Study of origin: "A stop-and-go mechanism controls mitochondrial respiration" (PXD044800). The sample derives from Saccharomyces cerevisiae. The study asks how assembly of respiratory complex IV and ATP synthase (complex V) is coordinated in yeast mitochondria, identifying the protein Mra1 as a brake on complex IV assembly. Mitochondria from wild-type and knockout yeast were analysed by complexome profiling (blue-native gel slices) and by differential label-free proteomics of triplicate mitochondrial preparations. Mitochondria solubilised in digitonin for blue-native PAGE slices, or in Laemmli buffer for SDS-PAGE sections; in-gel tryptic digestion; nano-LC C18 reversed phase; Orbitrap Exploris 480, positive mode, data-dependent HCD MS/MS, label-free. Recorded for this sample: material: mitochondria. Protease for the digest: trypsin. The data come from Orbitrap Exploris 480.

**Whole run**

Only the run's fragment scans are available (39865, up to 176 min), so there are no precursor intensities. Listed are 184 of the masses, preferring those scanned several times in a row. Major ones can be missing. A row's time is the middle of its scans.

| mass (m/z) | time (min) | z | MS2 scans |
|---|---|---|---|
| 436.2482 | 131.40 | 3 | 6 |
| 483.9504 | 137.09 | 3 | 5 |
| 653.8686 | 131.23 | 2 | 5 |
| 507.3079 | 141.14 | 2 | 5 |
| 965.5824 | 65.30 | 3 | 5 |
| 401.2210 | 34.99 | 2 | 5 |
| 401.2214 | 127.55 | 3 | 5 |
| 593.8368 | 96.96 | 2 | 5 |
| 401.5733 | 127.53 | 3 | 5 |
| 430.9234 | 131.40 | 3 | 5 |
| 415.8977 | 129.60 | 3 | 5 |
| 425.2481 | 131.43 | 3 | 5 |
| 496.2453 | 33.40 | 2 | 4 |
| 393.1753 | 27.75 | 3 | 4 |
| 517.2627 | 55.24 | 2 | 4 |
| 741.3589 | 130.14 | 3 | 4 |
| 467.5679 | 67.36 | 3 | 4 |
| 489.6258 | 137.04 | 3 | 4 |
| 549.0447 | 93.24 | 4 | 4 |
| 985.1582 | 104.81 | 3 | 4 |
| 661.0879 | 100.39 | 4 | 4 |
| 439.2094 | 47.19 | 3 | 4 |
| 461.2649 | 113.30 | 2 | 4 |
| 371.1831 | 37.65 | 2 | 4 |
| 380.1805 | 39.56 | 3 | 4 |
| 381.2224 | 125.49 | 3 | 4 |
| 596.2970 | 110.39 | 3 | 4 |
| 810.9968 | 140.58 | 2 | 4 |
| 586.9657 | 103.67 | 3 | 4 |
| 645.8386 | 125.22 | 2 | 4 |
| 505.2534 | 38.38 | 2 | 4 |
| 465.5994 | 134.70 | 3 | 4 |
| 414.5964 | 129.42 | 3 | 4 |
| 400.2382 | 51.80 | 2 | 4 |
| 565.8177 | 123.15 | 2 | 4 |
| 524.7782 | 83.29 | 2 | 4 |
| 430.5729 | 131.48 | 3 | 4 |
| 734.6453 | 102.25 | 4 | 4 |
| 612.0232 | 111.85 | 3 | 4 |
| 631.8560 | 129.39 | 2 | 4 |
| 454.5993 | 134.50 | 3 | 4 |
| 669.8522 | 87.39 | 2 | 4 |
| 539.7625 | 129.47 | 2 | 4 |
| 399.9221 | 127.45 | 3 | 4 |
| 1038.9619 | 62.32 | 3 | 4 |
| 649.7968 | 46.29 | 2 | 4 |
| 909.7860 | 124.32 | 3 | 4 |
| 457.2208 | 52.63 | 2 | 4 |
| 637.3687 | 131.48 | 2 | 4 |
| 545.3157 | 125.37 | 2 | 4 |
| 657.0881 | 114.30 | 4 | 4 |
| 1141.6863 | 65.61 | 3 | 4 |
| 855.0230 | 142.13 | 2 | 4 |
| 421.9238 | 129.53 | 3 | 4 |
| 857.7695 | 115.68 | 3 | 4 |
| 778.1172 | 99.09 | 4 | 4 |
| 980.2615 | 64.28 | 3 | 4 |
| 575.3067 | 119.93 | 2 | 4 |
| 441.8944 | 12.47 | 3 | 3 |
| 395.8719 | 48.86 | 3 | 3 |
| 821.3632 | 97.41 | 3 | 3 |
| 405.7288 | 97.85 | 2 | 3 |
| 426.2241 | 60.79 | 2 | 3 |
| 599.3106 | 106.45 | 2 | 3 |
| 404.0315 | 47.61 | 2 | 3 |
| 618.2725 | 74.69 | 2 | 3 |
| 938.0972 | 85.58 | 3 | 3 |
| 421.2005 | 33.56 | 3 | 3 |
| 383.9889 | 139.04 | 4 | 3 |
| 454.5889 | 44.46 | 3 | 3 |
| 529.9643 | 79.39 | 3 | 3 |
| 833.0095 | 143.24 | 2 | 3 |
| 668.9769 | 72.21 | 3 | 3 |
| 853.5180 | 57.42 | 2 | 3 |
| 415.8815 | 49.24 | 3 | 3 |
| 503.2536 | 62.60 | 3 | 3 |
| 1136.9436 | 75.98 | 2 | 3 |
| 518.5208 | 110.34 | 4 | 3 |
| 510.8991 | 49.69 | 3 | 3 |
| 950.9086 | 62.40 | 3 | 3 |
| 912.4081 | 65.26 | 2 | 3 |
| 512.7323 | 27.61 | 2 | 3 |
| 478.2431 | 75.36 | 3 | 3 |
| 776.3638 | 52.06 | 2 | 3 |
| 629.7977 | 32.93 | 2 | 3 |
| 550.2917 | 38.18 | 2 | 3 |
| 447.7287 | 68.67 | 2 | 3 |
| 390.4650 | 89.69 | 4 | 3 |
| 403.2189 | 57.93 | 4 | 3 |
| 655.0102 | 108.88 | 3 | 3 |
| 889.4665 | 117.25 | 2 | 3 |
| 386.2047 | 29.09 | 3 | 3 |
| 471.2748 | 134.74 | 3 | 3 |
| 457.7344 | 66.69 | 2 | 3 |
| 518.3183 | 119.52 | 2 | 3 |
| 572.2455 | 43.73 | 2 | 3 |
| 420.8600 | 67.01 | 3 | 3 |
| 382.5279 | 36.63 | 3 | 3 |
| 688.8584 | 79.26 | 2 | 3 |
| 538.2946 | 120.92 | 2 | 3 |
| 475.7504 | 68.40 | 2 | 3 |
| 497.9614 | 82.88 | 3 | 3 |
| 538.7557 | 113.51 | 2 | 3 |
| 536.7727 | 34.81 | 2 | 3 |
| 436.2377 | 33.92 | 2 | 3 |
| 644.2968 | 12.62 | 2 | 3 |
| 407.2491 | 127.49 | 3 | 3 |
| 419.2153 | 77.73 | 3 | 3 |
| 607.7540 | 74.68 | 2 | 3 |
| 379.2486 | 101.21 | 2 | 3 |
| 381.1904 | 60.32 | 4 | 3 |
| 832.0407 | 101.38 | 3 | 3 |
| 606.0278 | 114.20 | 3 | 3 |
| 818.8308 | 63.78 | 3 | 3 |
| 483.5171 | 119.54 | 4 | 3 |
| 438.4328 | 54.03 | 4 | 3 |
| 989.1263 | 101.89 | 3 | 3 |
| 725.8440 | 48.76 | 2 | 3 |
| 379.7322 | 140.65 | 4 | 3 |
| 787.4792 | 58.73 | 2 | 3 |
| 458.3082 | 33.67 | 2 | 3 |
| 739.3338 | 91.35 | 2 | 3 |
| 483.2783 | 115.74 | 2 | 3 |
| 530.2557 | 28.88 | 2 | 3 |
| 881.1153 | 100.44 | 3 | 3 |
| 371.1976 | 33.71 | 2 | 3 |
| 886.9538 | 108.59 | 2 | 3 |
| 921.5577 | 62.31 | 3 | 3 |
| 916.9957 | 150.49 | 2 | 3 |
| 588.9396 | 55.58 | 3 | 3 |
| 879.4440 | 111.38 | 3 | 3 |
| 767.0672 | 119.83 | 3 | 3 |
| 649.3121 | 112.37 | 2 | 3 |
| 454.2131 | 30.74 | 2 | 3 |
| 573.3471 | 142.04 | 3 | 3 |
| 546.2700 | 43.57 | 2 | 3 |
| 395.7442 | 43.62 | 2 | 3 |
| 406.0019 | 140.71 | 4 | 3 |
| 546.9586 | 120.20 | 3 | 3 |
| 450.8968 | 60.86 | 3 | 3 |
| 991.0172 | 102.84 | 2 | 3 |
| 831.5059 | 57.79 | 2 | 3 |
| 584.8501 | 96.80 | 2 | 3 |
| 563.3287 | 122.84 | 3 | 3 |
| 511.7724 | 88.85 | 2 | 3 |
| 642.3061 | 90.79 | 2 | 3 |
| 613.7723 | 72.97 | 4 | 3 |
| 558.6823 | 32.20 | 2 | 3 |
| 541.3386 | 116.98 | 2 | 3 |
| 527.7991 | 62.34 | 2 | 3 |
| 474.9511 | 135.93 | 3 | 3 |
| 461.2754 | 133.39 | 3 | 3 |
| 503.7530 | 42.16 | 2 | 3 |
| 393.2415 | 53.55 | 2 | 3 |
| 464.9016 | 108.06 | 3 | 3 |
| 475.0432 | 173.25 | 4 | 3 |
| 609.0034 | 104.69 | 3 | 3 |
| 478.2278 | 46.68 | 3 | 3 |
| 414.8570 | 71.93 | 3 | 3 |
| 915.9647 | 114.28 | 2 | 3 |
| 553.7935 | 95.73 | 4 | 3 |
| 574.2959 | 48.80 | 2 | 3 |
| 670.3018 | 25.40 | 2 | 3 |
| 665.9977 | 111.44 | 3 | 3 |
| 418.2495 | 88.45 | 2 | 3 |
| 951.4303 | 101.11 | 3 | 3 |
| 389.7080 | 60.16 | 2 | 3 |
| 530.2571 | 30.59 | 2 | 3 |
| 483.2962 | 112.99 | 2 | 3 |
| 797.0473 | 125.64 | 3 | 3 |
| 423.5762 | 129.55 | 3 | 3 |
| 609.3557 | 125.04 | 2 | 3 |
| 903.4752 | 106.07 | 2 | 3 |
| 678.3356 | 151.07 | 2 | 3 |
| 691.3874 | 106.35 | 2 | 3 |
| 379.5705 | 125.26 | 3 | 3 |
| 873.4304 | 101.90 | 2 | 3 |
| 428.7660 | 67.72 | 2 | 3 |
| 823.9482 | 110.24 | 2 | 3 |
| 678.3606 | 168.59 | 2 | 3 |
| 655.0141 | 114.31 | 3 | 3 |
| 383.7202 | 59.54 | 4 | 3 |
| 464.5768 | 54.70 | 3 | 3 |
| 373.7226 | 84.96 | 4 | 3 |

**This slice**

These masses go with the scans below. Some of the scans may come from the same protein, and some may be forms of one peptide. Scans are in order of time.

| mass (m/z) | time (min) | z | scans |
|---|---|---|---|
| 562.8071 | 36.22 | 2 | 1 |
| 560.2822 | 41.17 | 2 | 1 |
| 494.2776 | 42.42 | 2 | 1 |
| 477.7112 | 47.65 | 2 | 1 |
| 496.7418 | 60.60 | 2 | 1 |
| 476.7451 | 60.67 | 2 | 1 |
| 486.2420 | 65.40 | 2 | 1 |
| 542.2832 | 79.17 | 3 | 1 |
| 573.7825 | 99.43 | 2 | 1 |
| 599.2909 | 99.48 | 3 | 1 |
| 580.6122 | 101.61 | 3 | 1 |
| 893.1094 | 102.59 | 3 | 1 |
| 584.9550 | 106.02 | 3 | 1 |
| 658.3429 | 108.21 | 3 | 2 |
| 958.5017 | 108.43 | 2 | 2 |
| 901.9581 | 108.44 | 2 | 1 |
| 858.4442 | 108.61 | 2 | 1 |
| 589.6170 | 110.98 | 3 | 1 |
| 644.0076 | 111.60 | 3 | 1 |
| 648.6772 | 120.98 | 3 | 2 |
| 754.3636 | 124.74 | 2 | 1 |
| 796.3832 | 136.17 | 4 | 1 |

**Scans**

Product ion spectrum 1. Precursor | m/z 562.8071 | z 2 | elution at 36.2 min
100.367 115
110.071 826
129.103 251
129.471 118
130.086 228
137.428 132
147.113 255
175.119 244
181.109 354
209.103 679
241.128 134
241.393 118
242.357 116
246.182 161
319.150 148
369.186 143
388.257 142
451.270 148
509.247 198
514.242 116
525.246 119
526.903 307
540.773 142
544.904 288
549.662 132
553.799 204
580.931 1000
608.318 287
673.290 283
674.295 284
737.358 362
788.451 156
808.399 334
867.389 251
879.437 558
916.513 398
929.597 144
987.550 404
Peak assignments: 147.113 y1 +K, 246.182 y2 +V, 388.257 y4 +AA, 788.451 y8, 916.513 y9 +Q, 987.550 y10 +A, 209.103 b2 +HA, 509.247 b5 +QTA, 608.318 b6 +V, 737.358 b7 +E, 369.186 b7^2, 808.399 b8 +A, 879.437 b9 +A, 129.103 y1-H2O, 130.086 y1-NH3, 319.150 b3-H2O, 181.109 a2, 553.799 parent-H2O^2, 110.071 H immonium
What it could be:
* HAQTAVEAAVK - 99%

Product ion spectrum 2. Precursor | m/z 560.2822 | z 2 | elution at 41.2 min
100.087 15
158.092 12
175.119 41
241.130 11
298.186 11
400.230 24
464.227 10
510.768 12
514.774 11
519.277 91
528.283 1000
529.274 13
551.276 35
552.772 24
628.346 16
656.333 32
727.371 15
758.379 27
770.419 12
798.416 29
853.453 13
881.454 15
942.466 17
Peak assignments: 175.119 y1 +R, 464.227 y4 +AAM[+15.9949], 298.186 b2 +[+27.9949]-IR, 656.333 b5 +TQE, 727.371 b6 +A, 798.416 b7 +A, 158.092 y1-NH3, 400.230 y4-CH4SO, 529.274 y5-CH4SO, 758.379 y7-CH4SO, 528.283 parent-CH4SO^2, 551.276 parent-H2O^2
What it could be:
* [+27.9949]-IRTQEAAM[+15.9949]R - 35%

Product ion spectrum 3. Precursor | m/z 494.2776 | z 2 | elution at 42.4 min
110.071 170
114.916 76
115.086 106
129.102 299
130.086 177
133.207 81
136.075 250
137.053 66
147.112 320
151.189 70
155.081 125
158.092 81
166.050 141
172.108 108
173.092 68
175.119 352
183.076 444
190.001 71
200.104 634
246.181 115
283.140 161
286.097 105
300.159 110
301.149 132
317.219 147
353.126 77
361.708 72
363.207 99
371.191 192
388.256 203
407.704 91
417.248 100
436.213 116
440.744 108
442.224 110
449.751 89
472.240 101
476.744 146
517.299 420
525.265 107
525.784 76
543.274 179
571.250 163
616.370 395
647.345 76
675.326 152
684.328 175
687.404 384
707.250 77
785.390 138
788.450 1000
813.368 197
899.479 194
Relative to scan 1, the neutral mass is about 137.06 Da lighter. Recurring here: scan 1's y1, y2, y4 and y8.
Peak assignments: 147.112 y1 +K, 246.181 y2 +V, 317.219 y3 +A, 388.256 y4 +A, 517.299 y5 +E, 616.370 y6 +V, 687.404 y7 +A, 788.450 y8 +T, 200.104 b2 +AQ, 301.149 b3 +T, 129.102 y1-H2O, 130.086 y1-NH3, 899.479 y9-NH3, 449.751 y9-H2O^2, 183.076 b2-NH3, 283.140 b3-H2O, 172.108 a2, 155.081 internal TA-H2O, 173.092 internal TA, 371.191 internal AVEA
What it could be:
* AQTAVEAAVK - 99%

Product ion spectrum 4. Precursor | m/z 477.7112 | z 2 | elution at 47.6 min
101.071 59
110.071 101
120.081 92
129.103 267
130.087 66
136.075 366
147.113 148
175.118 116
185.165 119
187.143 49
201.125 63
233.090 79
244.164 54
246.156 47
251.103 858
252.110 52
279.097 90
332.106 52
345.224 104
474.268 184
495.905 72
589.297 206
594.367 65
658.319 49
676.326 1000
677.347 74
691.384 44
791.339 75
Peak assignments: 175.118 y1 +R, 246.156 y2 +A, 345.224 y3 +V, 474.268 y4 +E, 589.297 y5 +D, 676.326 y6 +S, 279.097 b2 +DY, 658.319 y6-H2O, 251.103 a2, 332.106 internal SDE, 136.075 Y immonium
What it could be:
* DYSDEVAR - 99%

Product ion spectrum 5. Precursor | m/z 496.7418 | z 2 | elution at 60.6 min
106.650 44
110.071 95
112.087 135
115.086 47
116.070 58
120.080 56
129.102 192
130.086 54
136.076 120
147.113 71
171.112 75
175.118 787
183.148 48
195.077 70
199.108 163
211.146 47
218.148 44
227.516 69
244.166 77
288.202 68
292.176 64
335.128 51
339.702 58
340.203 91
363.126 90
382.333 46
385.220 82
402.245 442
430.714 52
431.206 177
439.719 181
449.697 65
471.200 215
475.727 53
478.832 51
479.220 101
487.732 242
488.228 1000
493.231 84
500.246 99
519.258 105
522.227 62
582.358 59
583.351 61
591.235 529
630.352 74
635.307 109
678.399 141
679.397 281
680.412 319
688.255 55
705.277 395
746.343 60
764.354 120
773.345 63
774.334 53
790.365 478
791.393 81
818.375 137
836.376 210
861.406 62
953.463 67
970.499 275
Peak assignments: 175.118 y1 +R, 288.202 y2 +L, 402.245 y3 +N, 630.352 y5 +ID, 439.719 y7^2 +PE[+21.9819], 363.126 b3 +NPE[+21.9819], 591.235 b5 +ID, 705.277 b6 +N, 385.220 y3-NH3, 500.246 y4-NH3, 764.354 y6-NH3, 861.406 y7-NH3, 430.714 y7-H2O^2, 431.206 y7-NH3^2, 195.077 b2-NH3, 688.255 b6-NH3, 335.128 a3, 487.732 parent-H2O^2, 488.228 parent-NH3^2, 112.087 R-NH3 immonium
What it could be:
* NPEIDNLR with a sodium ion in place of a proton (+21.982 Da); the site is not settled - 90%

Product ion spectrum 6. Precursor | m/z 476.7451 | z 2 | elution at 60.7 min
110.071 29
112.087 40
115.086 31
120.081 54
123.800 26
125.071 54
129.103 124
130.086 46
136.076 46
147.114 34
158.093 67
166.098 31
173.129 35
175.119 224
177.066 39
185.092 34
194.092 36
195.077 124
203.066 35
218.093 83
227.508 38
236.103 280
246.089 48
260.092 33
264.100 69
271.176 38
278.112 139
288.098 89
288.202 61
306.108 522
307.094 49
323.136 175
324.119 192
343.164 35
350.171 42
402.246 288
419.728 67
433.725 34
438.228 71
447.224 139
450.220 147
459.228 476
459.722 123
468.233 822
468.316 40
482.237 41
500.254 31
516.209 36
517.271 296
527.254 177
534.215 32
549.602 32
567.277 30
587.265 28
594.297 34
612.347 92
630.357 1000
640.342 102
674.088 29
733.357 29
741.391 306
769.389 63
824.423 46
Relative to scan 5, the neutral mass is about 39.99 Da lighter. Shared peaks include scan 5's y1, y2, y3 and y5. Moved by the same mass, divided by the ion's charge: scan 5's b3 to 323.136, y7^2 to 419.728.
Peak assignments: 175.119 y1 +R, 288.202 y2 +L, 402.246 y3 +N, 517.271 y4 +D, 630.357 y5 +I, 741.391 y6 +E[-18.0106], 419.728 y7^2 +P, 323.136 b3 +NPE[-18.0106], 158.093 y1-NH3, 271.176 y2-NH3, 500.254 y4-NH3, 612.347 y5-H2O, 194.092 b2-H2O, 195.077 b2-NH3, 306.108 b3-NH3, 534.215 b5-NH3, 468.233 parent-NH3^2, 112.087 R-NH3 immonium
What it could be:
* NPE[-18.0106]IDNLR - 90%

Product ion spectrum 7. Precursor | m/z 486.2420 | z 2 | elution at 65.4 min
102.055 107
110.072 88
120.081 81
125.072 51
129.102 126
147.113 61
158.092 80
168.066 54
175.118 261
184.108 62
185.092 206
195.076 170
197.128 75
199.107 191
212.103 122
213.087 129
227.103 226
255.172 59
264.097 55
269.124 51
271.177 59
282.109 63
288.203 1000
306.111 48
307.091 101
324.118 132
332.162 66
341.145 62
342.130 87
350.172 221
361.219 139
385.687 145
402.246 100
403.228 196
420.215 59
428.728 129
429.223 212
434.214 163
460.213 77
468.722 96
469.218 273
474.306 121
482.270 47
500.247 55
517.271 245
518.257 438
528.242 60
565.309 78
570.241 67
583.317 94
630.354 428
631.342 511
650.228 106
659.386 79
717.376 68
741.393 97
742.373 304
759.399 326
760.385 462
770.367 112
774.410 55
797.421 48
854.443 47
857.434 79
Against scan 6, the neutral mass is about 18.99 Da heavier. Shared peaks include that scan's y1 and y2. Moved by the same mass, divided by the ion's charge: that scan's y6 to 760.385, y7^2 to 429.223.
Peak assignments: 175.118 y1 +R, 288.203 y2 +L, 403.228 y3 +N[+0.9840], 518.257 y4 +D, 631.342 y5 +I, 760.385 y6 +E, 857.434 y7 +P, 429.223 y7^2, 212.103 b2 +NP, 341.145 b3 +E, 158.092 y1-NH3, 271.177 y2-NH3, 500.247 y4-H2O, 742.373 y6-H2O, 420.215 y7-H2O^2, 195.076 b2-NH3, 324.118 b3-NH3, 184.108 a2, 199.107 internal PE-CO, 227.103 internal PE, 570.241 internal PEIDN[+0.9840], 102.055 E immonium
What it could be:
* NPEIDN[+0.9840]LR - 98%

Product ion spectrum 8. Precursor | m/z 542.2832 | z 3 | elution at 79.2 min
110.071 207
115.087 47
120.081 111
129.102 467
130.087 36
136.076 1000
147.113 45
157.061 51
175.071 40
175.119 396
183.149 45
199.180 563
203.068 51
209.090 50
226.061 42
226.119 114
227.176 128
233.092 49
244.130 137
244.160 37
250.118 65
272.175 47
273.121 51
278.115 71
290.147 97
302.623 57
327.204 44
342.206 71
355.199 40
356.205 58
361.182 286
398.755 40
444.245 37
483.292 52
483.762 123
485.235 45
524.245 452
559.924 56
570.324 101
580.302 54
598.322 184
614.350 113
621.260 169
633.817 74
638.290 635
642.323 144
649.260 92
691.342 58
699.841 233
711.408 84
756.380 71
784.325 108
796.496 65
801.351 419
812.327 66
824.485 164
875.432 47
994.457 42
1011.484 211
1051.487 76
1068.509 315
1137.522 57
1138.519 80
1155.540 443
Peak assignments: 175.119 y1 +R, 290.147 y2 +D, 361.182 y3 +A, 524.245 y4 +Y, 638.290 y5 +N, 801.351 y6 +Y, 1011.484 y8 +PL, 1068.509 y9 +G, 1155.540 y10 +S, 642.323 y11^2 +K, 699.841 y12^2 +D, 756.380 y13^2 +I, 227.176 b2 +II, 342.206 b3 +D, 614.350 b6 +KSG, 711.408 b7 +P, 356.205 b7^2, 824.485 b8 +L, 273.121 y2-NH3, 621.260 y5-NH3, 784.325 y6-NH3, 994.457 y8-NH3, 1051.487 y9-NH3, 1137.522 y10-H2O, 1138.519 y10-NH3, 633.817 y11-NH3^2, 199.180 a2, 796.496 a8, 244.130 internal DK, 250.118 internal YN-CO, 278.115 internal YN, 355.199 internal SGPL, 444.245 internal IDKS, 136.076 Y immonium
What it could be:
* IIDKSGPLYNYADR - 99%

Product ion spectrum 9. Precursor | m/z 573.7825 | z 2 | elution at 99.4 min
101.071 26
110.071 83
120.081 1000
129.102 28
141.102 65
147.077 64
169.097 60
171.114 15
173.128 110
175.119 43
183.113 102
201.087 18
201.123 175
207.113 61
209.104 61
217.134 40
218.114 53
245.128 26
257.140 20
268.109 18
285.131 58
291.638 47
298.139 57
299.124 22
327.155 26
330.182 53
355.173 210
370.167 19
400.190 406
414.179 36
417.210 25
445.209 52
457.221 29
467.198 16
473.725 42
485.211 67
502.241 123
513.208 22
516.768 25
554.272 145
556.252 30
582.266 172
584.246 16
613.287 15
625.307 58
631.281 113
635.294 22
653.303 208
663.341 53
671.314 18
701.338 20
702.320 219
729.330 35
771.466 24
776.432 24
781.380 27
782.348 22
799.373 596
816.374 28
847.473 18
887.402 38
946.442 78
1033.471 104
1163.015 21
Peak assignments: 147.077 y1 +Q, 218.114 y2 +A, 355.173 y3 +H, 502.241 y4 +F, 631.281 y5 +E, 702.320 y6 +A, 799.373 y7 +P, 400.190 y7^2, 946.442 y8 +F, 473.725 y8^2, 1033.471 y9 +S, 201.123 b2 +IS, 201.087 y2-NH3, 485.211 y4-NH3, 782.348 y7-NH3, 183.113 b2-H2O, 330.182 b3-H2O, 173.128 a2, 141.102 internal PA-CO, 169.097 internal PA, 209.104 internal HA, 217.134 internal FP-CO, 245.128 internal FP, 298.139 internal PAE, 414.179 internal EFH, 445.209 internal FPAE, 582.266 internal PAEFH, 653.303 internal PAEFHA, 101.071 Q immonium, 110.071 H immonium, 120.081 F immonium
What it could be:
* ISFPAEFHAQ - 99%

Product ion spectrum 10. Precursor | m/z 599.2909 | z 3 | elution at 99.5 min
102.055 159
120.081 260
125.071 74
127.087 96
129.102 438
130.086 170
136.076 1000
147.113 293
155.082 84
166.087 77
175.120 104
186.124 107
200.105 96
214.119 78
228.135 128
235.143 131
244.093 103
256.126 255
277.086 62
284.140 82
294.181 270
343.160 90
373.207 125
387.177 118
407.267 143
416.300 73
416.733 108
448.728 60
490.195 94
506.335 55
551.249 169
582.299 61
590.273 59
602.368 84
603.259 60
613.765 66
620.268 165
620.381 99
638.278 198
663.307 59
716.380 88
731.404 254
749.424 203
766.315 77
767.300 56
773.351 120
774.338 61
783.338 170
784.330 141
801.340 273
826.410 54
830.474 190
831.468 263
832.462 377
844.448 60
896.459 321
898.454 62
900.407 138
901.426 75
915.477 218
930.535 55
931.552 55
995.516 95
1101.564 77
Peak assignments: 147.113 y1 +K, 294.181 y2 +F, 407.267 y3 +L, 506.335 y4 +V, 620.381 y5 +N, 749.424 y6 +E, 896.459 y7 +M[+15.9949], 448.728 y7^2, 995.516 y8 +V, 826.410 y13^2, 551.249 b4, 638.278 b5 +S, 801.340 b6 +Y, 900.407 b7 +V, 129.102 y1-H2O, 130.086 y1-NH3, 731.404 y6-H2O, 832.462 y7-CH4SO, 416.733 y7-CH4SO^2, 256.126 b2-NH3, 620.268 b5-H2O, 783.338 b6-H2O, 784.330 b6-NH3, 773.351 a6, 186.124 internal NV-CO, 214.119 internal NV, 244.093 internal EN, 277.086 internal M[+15.9949]E, 343.160 internal ENV, 490.195 internal VM[+15.9949]EN, 102.055 E immonium, 120.081 F immonium, 136.076 Y immonium
What it could be:
* [+57.0215]-SKYDSYVM[+15.9949]ENVLFK - 50%
* SK[+57.0215]YDSYVM[+15.9949]ENVLFK - 30%
* SKYD[+57.0215]SYVM[+15.9949]ENVLFK - 5%

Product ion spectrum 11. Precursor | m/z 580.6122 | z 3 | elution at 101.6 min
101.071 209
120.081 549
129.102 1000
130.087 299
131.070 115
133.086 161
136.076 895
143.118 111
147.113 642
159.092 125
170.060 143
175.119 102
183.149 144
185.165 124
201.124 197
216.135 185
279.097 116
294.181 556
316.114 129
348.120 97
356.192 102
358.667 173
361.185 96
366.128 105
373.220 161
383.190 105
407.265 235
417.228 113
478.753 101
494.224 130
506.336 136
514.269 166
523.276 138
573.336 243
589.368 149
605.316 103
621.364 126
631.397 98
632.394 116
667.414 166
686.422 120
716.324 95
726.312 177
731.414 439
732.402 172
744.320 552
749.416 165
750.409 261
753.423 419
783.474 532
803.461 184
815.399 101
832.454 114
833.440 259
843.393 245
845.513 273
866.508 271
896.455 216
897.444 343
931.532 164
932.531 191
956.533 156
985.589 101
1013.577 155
Peak assignments: 147.113 y1 +K, 294.181 y2 +F, 407.265 y3 +L, 506.336 y4 +V, 621.364 y5 +N[+0.9840], 750.409 y6 +E, 897.444 y7 +M[+15.9949], 216.135 b2 +SK, 494.224 b4 +YD, 744.320 b6 +SY, 843.393 b7 +V, 129.102 y1-H2O, 130.087 y1-NH3, 732.402 y6-H2O, 833.440 y7-CH4SO, 361.185 b3-H2O, 726.312 b6-H2O, 716.324 a6, 815.399 a7, 348.120 internal YDS-H2O, 366.128 internal YDS, 120.081 F immonium, 136.076 Y immonium
What it could be:
* SKYDSYVM[+15.9949]EN[+0.9840]VLFK - 98%

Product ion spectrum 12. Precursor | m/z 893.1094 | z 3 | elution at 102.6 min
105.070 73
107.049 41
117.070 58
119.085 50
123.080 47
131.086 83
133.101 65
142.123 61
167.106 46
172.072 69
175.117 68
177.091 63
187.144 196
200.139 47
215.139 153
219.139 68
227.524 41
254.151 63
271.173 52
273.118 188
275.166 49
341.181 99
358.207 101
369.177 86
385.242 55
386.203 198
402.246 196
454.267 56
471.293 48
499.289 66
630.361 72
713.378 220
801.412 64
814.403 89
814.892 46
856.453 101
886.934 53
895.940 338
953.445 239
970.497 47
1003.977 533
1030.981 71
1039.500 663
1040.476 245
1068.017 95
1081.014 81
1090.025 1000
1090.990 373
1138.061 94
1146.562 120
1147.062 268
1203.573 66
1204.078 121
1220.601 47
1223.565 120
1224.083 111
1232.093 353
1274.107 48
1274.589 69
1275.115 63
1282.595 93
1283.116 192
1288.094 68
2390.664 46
Against scan 5, the neutral mass is about 1684.84 Da heavier. The peaks in common include scan 5's y1, y3 and y5.
Peak assignments: 175.117 y1 +R, 402.246 y3 +NL, 630.361 y5 +ID, 856.453 y7 +PE, 970.497 y8 +N, 713.378 y12^2, 814.403 y14^2 +SD, 895.940 y15^2 +Y, 953.445 y16^2 +D, 1003.977 y17^2 +T, 1039.500 y18^2 +A, 1090.025 y19^2 +T, 1146.562 y20^2 +L, 1203.573 y21^2 +N, 1232.093 y22^2 +G, 215.139 b2 +IT, 386.203 b4 +GN, 499.289 b5 +L, 1081.014 b20^2, 271.173 y2-NH3, 886.934 y15-H2O^2, 1030.981 y18-NH3^2, 1138.061 y20-NH3^2, 1223.565 y22-NH3^2, 1274.107 y23-NH3^2, 254.151 b3-H2O, 369.177 b4-NH3, 187.144 a2, 358.207 a4, 471.293 a5, 172.072 internal GN, 273.118 internal TGN, 1147.062 y20^2 13C, 1204.078 y21^2 13C
What it could be:
* ITGNLTATDYSDEVARNPEIDNLR - 99%

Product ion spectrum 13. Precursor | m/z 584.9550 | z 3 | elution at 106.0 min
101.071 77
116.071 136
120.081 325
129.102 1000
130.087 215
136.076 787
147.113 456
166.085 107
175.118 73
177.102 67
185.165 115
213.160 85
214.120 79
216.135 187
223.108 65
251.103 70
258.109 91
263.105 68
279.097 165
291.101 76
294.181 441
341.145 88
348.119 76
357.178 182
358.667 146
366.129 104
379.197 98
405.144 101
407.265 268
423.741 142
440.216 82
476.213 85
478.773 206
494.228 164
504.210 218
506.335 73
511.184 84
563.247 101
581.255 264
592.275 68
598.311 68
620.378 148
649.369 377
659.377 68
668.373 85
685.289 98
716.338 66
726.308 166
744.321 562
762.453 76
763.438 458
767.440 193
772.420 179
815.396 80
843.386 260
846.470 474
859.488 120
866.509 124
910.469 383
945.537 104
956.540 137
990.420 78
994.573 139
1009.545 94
Relative to scan 11, the neutral mass is about 13.03 Da heavier. The peaks in common include that scan's b2, b4, b6, b7, y1, y2, y3 and y4. Moved by the same mass: that scan's y6 to 763.438, y7 to 910.469.
Peak assignments: 147.113 y1 +K, 294.181 y2 +F, 407.265 y3 +L, 506.335 y4 +V, 620.378 y5 +N, 763.438 y6 +E[+14.0157], 910.469 y7 +M[+15.9949], 1009.545 y8 +V, 216.135 b2 +SK, 379.197 b3 +Y, 494.228 b4 +D, 581.255 b5 +S, 744.321 b6 +Y, 843.386 b7 +V, 990.420 b8 +M[+15.9949], 129.102 y1-H2O, 130.087 y1-NH3, 846.470 y7-CH4SO, 945.537 y8-CH4SO, 476.213 b4-H2O, 563.247 b5-H2O, 726.308 b6-H2O, 815.396 a7, 185.165 internal VL-CO, 213.160 internal VL, 214.120 internal NV, 223.108 internal SY-CO, 251.103 internal SY, 258.109 internal E[+14.0157]N, 263.105 internal M[+15.9949]E[+14.0157]-CO, 279.097 internal YD, 291.101 internal M[+15.9949]E[+14.0157], 348.119 internal YDS-H2O, 357.178 internal E[+14.0157]NV, 366.129 internal YDS, 405.144 internal M[+15.9949]E[+14.0157]N, 504.210 internal VM[+15.9949]E[+14.0157]N, 120.081 F immonium, 136.076 Y immonium
What it could be:
* SKYDSYVM[+15.9949]E[+14.0157]NVLFK - 90%

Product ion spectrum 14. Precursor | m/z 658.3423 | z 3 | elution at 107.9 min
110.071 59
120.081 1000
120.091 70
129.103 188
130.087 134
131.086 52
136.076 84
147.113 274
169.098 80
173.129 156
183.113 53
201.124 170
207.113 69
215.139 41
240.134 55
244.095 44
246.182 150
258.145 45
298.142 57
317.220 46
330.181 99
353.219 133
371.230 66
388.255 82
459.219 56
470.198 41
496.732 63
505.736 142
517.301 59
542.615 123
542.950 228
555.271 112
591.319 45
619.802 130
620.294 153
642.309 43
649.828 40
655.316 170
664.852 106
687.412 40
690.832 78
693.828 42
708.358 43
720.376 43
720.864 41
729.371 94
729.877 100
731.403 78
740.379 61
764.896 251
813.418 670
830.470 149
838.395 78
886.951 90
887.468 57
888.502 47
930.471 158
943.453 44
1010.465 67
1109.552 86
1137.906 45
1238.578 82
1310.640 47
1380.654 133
Compared with scan 9, the neutral mass is about 826.45 Da heavier. Recurring here: scan 9's b2. Shifted by that mass, divided by the ion's charge: scan 9's y7^2 to 813.418 (y15^2 here), y8^2 to 886.951 (y16^2 here).
Peak assignments: 147.113 y1 +K, 246.182 y2 +V, 317.220 y3 +A, 388.255 y4 +A, 517.301 y5 +E, 687.412 y7 +AV, 591.319 y11^2, 664.852 y12^2 +F, 729.371 y13^2 +E, 764.896 y14^2 +A, 813.418 y15^2 +P, 542.615 y15^3, 886.951 y16^2 +F, 930.471 y17^2 +S, 201.124 b2 +IS, 129.103 y1-H2O, 130.087 y1-NH3, 371.230 y4-NH3, 720.376 y13-H2O^2, 720.864 y13-NH3^2, 183.113 b2-H2O, 330.181 b3-H2O, 173.129 a2, 169.098 internal PA, 298.142 internal PAE, 110.071 H immonium, 120.081 F immonium, 542.950 y15^3 13C, 729.877 y13^2 13C
What it could be:
* ISFPAEFH[+57.0215]AQTAVEAAVK - 70%

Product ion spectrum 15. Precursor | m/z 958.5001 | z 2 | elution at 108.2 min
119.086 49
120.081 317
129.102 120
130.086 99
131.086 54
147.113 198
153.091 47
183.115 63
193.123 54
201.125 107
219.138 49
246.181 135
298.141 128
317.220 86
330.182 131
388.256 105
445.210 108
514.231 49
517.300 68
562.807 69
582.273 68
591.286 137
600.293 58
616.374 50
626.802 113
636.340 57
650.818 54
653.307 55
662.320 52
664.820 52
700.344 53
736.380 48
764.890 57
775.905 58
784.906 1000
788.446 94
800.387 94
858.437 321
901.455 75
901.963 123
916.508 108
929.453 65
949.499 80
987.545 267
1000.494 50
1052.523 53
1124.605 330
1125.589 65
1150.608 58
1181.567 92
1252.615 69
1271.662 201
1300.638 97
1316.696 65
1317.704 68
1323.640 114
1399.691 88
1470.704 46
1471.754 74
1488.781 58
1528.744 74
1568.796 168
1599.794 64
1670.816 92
Relative to scan 9, this peptide measures about 769.44 Da heavier. The peaks in common include that scan's b2. Moved by the same mass: that scan's y1 to 916.508 (y9 here), y2 to 987.545 (y10 here), y3 to 1124.605 (y11 here), y4 to 1271.662 (y12 here), y6 to 1471.754 (y14 here).
Peak assignments: 147.113 y1 +K, 246.181 y2 +V, 317.220 y3 +A, 388.256 y4 +A, 517.300 y5 +E, 616.374 y6 +V, 788.446 y8 +TA, 916.508 y9 +Q, 987.545 y10 +A, 1124.605 y11 +H, 562.807 y11^2, 1271.662 y12 +F, 636.340 y12^2, 1471.754 y14 +AE, 736.380 y14^2, 1568.796 y15 +P, 784.906 y15^2, 858.437 y16^2 +F, 901.963 y17^2 +S, 201.125 b2 +IS, 929.453 b8, 1000.494 b9 +A, 1300.638 b12 +QTA, 650.818 b12^2, 1399.691 b13 +V, 700.344 b13^2, 1528.744 b14 +E, 764.890 b14^2, 1599.794 b15 +A, 800.387 b15^2, 1670.816 b16 +A, 129.102 y1-H2O, 130.086 y1-NH3, 775.905 y15-H2O^2, 183.115 b2-H2O, 330.182 b3-H2O, 901.455 a8, 949.499 parent-H2O^2, 298.141 internal PAE, 445.210 internal FPAE, 653.307 internal PAEFHA, 120.081 F immonium
What it could be:
* ISFPAEFHAQTAVEAAVK - 99%

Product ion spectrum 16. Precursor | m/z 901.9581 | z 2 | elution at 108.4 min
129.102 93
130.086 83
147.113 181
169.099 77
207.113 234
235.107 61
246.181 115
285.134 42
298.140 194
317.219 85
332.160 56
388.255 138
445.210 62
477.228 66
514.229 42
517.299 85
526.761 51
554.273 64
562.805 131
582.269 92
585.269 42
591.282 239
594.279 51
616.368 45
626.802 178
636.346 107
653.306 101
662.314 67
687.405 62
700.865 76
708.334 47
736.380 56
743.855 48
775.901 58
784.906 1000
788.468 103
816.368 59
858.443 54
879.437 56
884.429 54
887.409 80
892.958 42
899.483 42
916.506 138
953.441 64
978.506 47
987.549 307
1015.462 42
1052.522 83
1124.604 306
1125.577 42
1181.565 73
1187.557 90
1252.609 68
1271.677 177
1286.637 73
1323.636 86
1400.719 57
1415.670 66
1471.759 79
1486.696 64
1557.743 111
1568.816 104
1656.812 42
Relative to scan 15, this peptide measures about 113.08 Da lighter. Recurring here: scan 15's y11^2, y12, y12^2, y14, y14^2, y15, y15^2 and y16^2. Shifted by that mass, divided by the ion's charge: that scan's b8 to 816.368 (b7 here), b9 to 887.409 (b8 here), b12 to 1187.557 (b11 here), b12^2 to 594.279 (b11^2 here), b14 to 1415.670 (b13 here).
Peak assignments: 147.113 y1 +K, 246.181 y2 +V, 317.219 y3 +A, 388.255 y4 +A, 517.299 y5 +E, 616.368 y6 +V, 687.405 y7 +A, 916.506 y9 +QT, 987.549 y10 +A, 1124.604 y11 +H, 562.805 y11^2, 1271.677 y12 +F, 636.346 y12^2, 1400.719 y13 +E, 700.865 y13^2, 1471.759 y14 +A, 736.380 y14^2, 1568.816 y15 +P, 784.906 y15^2, 858.443 y16^2 +F, 235.107 b2 +SF, 332.160 b3 +P, 816.368 b7, 887.409 b8 +A, 1015.462 b9 +Q, 1187.557 b11 +TA, 594.279 b11^2, 1286.637 b12 +V, 1415.670 b13 +E, 708.334 b13^2, 1486.696 b14 +A, 743.855 b14^2, 1557.743 b15 +A, 1656.812 b16 +V, 129.102 y1-H2O, 130.086 y1-NH3, 899.483 y9-NH3, 775.901 y15-H2O^2, 514.229 b5-H2O, 585.269 b11-H2O^2, 207.113 a2, 892.958 parent-H2O^2, 169.099 internal PA, 285.134 internal FH, 298.140 internal PAE, 445.210 internal FPAE, 582.269 internal PAEFH, 653.306 internal PAEFHA
What it could be:
* SFPAEFHAQTAVEAAVK - 99%

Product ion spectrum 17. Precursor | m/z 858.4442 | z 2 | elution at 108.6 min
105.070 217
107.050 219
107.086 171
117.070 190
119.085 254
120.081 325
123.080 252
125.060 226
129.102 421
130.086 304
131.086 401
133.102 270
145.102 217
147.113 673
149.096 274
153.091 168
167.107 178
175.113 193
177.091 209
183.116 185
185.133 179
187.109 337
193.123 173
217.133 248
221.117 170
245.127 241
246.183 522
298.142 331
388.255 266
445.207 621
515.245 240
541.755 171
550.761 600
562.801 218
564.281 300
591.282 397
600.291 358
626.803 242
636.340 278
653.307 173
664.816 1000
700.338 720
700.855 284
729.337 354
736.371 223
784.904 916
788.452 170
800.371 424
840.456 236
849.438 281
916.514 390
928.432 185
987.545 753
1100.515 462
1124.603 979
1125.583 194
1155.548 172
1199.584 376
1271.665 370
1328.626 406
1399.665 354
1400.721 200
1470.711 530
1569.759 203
Relative to scan 16, this peptide measures about 87.03 Da lighter. Shared peaks include scan 16's y11, y11^2, y12, y12^2, y13, y13^2, y14^2 and y15^2. Moved by the same mass: that scan's b3 to 245.127 (b2 here), b7 to 729.337 (b6 here), b8 to 800.371 (b7 here), b9 to 928.432 (b8 here), b11 to 1100.515 (b10 here).
Peak assignments: 147.113 y1 +K, 246.183 y2 +V, 388.255 y4 +AA, 788.452 y8, 916.514 y9 +Q, 987.545 y10 +A, 1124.603 y11 +H, 562.801 y11^2, 1271.665 y12 +F, 636.340 y12^2, 1400.721 y13 +E, 700.855 y13^2, 736.371 y14^2 +A, 784.904 y15^2 +P, 245.127 b2 +FP, 445.207 b4 +AE, 729.337 b6 +FH, 800.371 b7 +A, 928.432 b8 +Q, 515.245 b9^2 +T, 1100.515 b10 +A, 550.761 b10^2, 1199.584 b11 +V, 600.291 b11^2, 1328.626 b12 +E, 664.816 b12^2, 1399.665 b13 +A, 700.338 b13^2, 1470.711 b14 +A, 1569.759 b15 +V, 129.102 y1-H2O, 130.086 y1-NH3, 541.755 b10-H2O^2, 591.282 b11-H2O^2, 217.133 a2, 849.438 parent-H2O^2, 653.307 internal PAEFHA, 120.081 F immonium
What it could be:
* FPAEFHAQTAVEAAVK - 99%

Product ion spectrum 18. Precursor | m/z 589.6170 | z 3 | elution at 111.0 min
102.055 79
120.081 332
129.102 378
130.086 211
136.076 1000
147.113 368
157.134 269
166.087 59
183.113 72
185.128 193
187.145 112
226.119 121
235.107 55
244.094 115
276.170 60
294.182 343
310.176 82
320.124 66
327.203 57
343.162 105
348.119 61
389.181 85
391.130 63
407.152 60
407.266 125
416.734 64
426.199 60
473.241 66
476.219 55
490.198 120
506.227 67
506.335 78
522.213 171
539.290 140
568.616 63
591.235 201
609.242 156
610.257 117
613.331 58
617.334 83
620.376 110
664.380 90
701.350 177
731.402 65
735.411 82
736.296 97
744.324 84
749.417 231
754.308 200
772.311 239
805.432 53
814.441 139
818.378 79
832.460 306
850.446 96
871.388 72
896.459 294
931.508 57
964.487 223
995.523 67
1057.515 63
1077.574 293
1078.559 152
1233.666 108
Relative to scan 13, the neutral mass is about 13.99 Da heavier. Shared peaks include that scan's y1, y2, y3, y4 and y5.
Peak assignments: 147.113 y1 +K, 294.182 y2 +F, 407.266 y3 +L, 506.335 y4 +V, 620.376 y5 +N, 749.417 y6 +E, 896.459 y7 +M[+15.9949], 995.523 y8 +V, 522.213 b4, 609.242 b5 +S, 772.311 b6 +Y, 871.388 b7 +V, 129.102 y1-H2O, 130.086 y1-NH3, 276.170 y2-H2O, 731.402 y6-H2O, 832.460 y7-CH4SO, 226.119 b2-H2O, 389.181 b3-H2O, 591.235 b5-H2O, 754.308 b6-H2O, 744.324 a6, 244.094 internal EN, 327.203 internal NVL, 343.162 internal ENV, 391.130 internal M[+15.9949]EN, 490.198 internal VM[+15.9949]EN, 102.055 E immonium, 120.081 F immonium, 136.076 Y immonium
What it could be:
* [+27.9949]-SKYDSYVM[+15.9949]ENVLFK - 90%

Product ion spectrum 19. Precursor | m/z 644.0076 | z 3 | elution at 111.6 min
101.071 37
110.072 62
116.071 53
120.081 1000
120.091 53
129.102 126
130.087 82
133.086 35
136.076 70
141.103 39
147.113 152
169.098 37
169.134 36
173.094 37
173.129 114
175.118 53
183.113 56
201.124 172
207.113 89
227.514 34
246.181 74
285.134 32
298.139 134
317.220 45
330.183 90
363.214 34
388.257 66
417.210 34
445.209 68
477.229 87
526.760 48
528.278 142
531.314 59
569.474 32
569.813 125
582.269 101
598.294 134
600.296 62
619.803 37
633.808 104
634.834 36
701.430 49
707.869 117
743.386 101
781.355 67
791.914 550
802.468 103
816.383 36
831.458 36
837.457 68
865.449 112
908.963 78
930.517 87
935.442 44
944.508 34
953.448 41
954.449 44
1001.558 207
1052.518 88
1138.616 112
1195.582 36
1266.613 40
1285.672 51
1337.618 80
Against scan 15, the neutral mass is about 14.02 Da heavier. Shared peaks include that scan's b2, y1, y2, y3 and y4. Shifted by that mass: that scan's y5 to 531.314, y8 to 802.468, y9 to 930.517, y10 to 1001.558, y11 to 1138.616.
Peak assignments: 147.113 y1 +K, 246.181 y2 +V, 317.220 y3 +A, 388.257 y4 +A, 531.314 y5 +E[+14.0157], 701.430 y7 +AV, 802.468 y8 +T, 930.517 y9 +Q, 1001.558 y10 +A, 1138.616 y11 +H, 569.813 y11^2, 1285.672 y12 +F, 707.869 y13^2 +E, 743.386 y14^2 +A, 791.914 y15^2 +P, 528.278 y15^3, 865.449 y16^2 +F, 908.963 y17^2 +S, 201.124 b2 +IS, 129.102 y1-H2O, 130.087 y1-NH3, 634.834 y12-NH3^2, 183.113 b2-H2O, 330.183 b3-H2O, 173.129 a2, 141.103 internal PA-CO, 169.098 internal PA, 173.094 internal TA, 285.134 internal FH, 298.139 internal PAE, 445.209 internal FPAE, 582.269 internal PAEFH, 101.071 Q immonium, 110.072 H immonium, 120.081 F immonium
What it could be:
* ISFPAEFHAQTAVE[+14.0157]AAVK - 90%

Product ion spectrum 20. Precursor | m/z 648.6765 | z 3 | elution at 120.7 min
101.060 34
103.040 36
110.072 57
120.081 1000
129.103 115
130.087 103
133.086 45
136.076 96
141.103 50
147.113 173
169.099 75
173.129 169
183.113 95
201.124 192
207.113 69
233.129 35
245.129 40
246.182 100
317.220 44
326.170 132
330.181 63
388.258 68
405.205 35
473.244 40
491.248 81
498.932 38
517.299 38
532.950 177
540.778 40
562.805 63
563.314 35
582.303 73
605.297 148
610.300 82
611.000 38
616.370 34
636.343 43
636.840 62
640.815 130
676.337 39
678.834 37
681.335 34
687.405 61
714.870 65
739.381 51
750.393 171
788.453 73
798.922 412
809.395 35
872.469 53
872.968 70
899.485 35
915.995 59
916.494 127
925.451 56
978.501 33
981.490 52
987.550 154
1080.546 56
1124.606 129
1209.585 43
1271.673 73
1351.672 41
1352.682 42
Peak assignments: nothing assigned
What it could be: unassigned

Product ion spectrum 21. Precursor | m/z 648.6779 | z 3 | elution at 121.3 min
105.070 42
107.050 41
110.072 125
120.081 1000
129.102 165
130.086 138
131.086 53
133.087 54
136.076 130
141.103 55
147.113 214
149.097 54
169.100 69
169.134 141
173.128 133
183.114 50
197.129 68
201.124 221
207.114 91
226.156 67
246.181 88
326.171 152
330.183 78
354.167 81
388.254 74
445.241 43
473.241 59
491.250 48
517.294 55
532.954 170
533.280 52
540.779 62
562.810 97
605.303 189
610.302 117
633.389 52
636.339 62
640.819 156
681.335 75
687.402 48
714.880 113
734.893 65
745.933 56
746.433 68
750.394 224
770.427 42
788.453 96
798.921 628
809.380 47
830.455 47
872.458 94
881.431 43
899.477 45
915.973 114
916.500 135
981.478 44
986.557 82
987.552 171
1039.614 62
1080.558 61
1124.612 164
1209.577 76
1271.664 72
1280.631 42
Peak assignments: nothing assigned
What it could be: none found

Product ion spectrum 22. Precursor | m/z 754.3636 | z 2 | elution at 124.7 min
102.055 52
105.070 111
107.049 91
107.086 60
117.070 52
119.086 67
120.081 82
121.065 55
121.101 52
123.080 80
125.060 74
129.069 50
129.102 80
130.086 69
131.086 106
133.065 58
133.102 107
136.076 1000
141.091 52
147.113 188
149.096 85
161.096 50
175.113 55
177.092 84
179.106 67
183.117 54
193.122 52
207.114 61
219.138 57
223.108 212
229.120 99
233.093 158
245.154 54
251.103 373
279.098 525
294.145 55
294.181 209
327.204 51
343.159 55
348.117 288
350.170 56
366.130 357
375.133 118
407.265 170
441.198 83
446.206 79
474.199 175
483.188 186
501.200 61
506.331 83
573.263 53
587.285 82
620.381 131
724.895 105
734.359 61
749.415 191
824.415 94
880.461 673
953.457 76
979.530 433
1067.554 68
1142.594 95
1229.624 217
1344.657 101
Against scan 11, the neutral mass is about 232.10 Da lighter. Recurring here: scan 11's y1, y2, y3 and y4.
Peak assignments: 147.113 y1 +K, 294.181 y2 +F, 407.265 y3 +L, 506.331 y4 +V, 620.381 y5 +N, 749.415 y6 +E, 880.461 y7 +M, 979.530 y8 +V, 1142.594 y9 +Y, 1229.624 y10 +S, 1344.657 y11 +D, 279.098 b2 +YD, 366.130 b3 +S, 129.102 y1-H2O, 130.086 y1-NH3, 348.117 b3-H2O, 251.103 a2, 327.204 internal NVL, 343.159 internal ENV, 350.170 internal SYV, 375.133 internal MEN, 474.199 internal VMEN, 102.055 E immonium, 120.081 F immonium, 136.076 Y immonium
What it could be:
* YDSYVMENVLFK - 99%

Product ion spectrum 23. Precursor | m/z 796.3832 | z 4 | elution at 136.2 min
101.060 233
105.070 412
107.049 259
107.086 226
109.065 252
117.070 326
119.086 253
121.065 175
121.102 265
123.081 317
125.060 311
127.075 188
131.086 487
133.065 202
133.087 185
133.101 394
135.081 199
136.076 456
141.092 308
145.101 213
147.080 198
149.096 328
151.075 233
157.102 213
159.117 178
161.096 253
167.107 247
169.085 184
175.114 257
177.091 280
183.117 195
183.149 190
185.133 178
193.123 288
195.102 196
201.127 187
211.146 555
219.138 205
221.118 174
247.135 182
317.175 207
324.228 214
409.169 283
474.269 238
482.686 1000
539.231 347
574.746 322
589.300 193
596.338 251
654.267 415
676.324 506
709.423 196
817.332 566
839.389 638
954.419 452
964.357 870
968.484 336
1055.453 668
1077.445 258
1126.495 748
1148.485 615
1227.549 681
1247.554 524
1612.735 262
Compared with scan 4, this peptide measures about 2228.10 Da heavier. Recurring here: scan 4's y4, y5 and y6.
Peak assignments: 474.269 y4, 589.300 y5 +D, 676.324 y6 +S, 839.389 y7 +Y, 954.419 y8 +D, 1055.453 y9 +T, 1126.495 y10 +A, 1227.549 y11 +T, 1612.735 y15, 968.484 y18^2 +PLI, 654.267 b5, 817.332 b6 +Y, 409.169 b6^2, 964.357 b7 +M[+15.9949], 482.686 b7^2, 1077.445 b8 +I, 539.231 b8^2, 1148.485 b9 +A, 574.746 b9^2, 1247.554 b10 +V, 324.228 internal PLI, 596.338 internal PLITGN, 136.076 Y immonium
What it could be:
* DHC[+57.0215]IQYM[+15.9949]IAVPLITGNLTATDYSDEVAR - 98%

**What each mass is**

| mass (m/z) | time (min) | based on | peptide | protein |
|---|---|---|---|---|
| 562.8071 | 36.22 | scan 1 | HAQTAVEAAVK | PDH1 |
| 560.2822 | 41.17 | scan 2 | [+27.9949]-IRTQEAAM[+15.9949]R (only a guess) | PDH1, if the peptide is right |
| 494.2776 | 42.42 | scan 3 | AQTAVEAAVK | PDH1 |
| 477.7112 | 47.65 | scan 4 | DYSDEVAR | PDH1 |
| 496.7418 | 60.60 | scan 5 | NPEIDNLR + a sodium ion in place of a proton (+21.982 Da) (site open) | PDH1 |
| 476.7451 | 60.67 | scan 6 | NPE[-18.0106]IDNLR | PDH1 |
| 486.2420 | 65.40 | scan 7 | NPEIDN[+0.9840]LR | PDH1 |
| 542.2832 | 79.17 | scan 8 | IIDKSGPLYNYADR | PDH1 |
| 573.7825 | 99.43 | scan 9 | ISFPAEFHAQ | PDH1 |
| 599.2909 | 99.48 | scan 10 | [+57.0215]-SKYDSYVM[+15.9949]ENVLFK (site uncertain) | PDH1 |
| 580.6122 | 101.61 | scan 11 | SKYDSYVM[+15.9949]EN[+0.9840]VLFK | PDH1 |
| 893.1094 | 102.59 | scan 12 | ITGNLTATDYSDEVARNPEIDNLR | PDH1 |
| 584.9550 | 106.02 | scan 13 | SKYDSYVM[+15.9949]E[+14.0157]NVLFK | PDH1 |
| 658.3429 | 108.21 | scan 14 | ISFPAEFH[+57.0215]AQTAVEAAVK (uncertain) | PDH1, if the peptide is right |
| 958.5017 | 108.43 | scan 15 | ISFPAEFHAQTAVEAAVK | PDH1 |
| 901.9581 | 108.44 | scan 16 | SFPAEFHAQTAVEAAVK | PDH1 |
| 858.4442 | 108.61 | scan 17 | FPAEFHAQTAVEAAVK | PDH1 |
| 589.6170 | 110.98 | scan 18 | [+27.9949]-SKYDSYVM[+15.9949]ENVLFK | PDH1 |
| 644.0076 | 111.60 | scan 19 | ISFPAEFHAQTAVE[+14.0157]AAVK | PDH1 |
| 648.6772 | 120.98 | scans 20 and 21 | not assigned | - |
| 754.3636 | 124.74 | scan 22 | YDSYVMENVLFK | PDH1 |
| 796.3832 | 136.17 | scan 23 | DHC[+57.0215]IQYM[+15.9949]IAVPLITGNLTATDYSDEVAR | PDH1 |

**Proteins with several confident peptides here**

- Scans 1, 3, 4, 5, 6, 7, 8, 9, 10, 11, 12, 13, 15, 16, 17, 18, 19, 22 and 23: 13 peptides of Probable 2-methylcitrate dehydratase (PDH1, Q12428). These scans cover residues 302-333 and 362-411 of its 516 residues. Scans 2 and 14 may belong here too.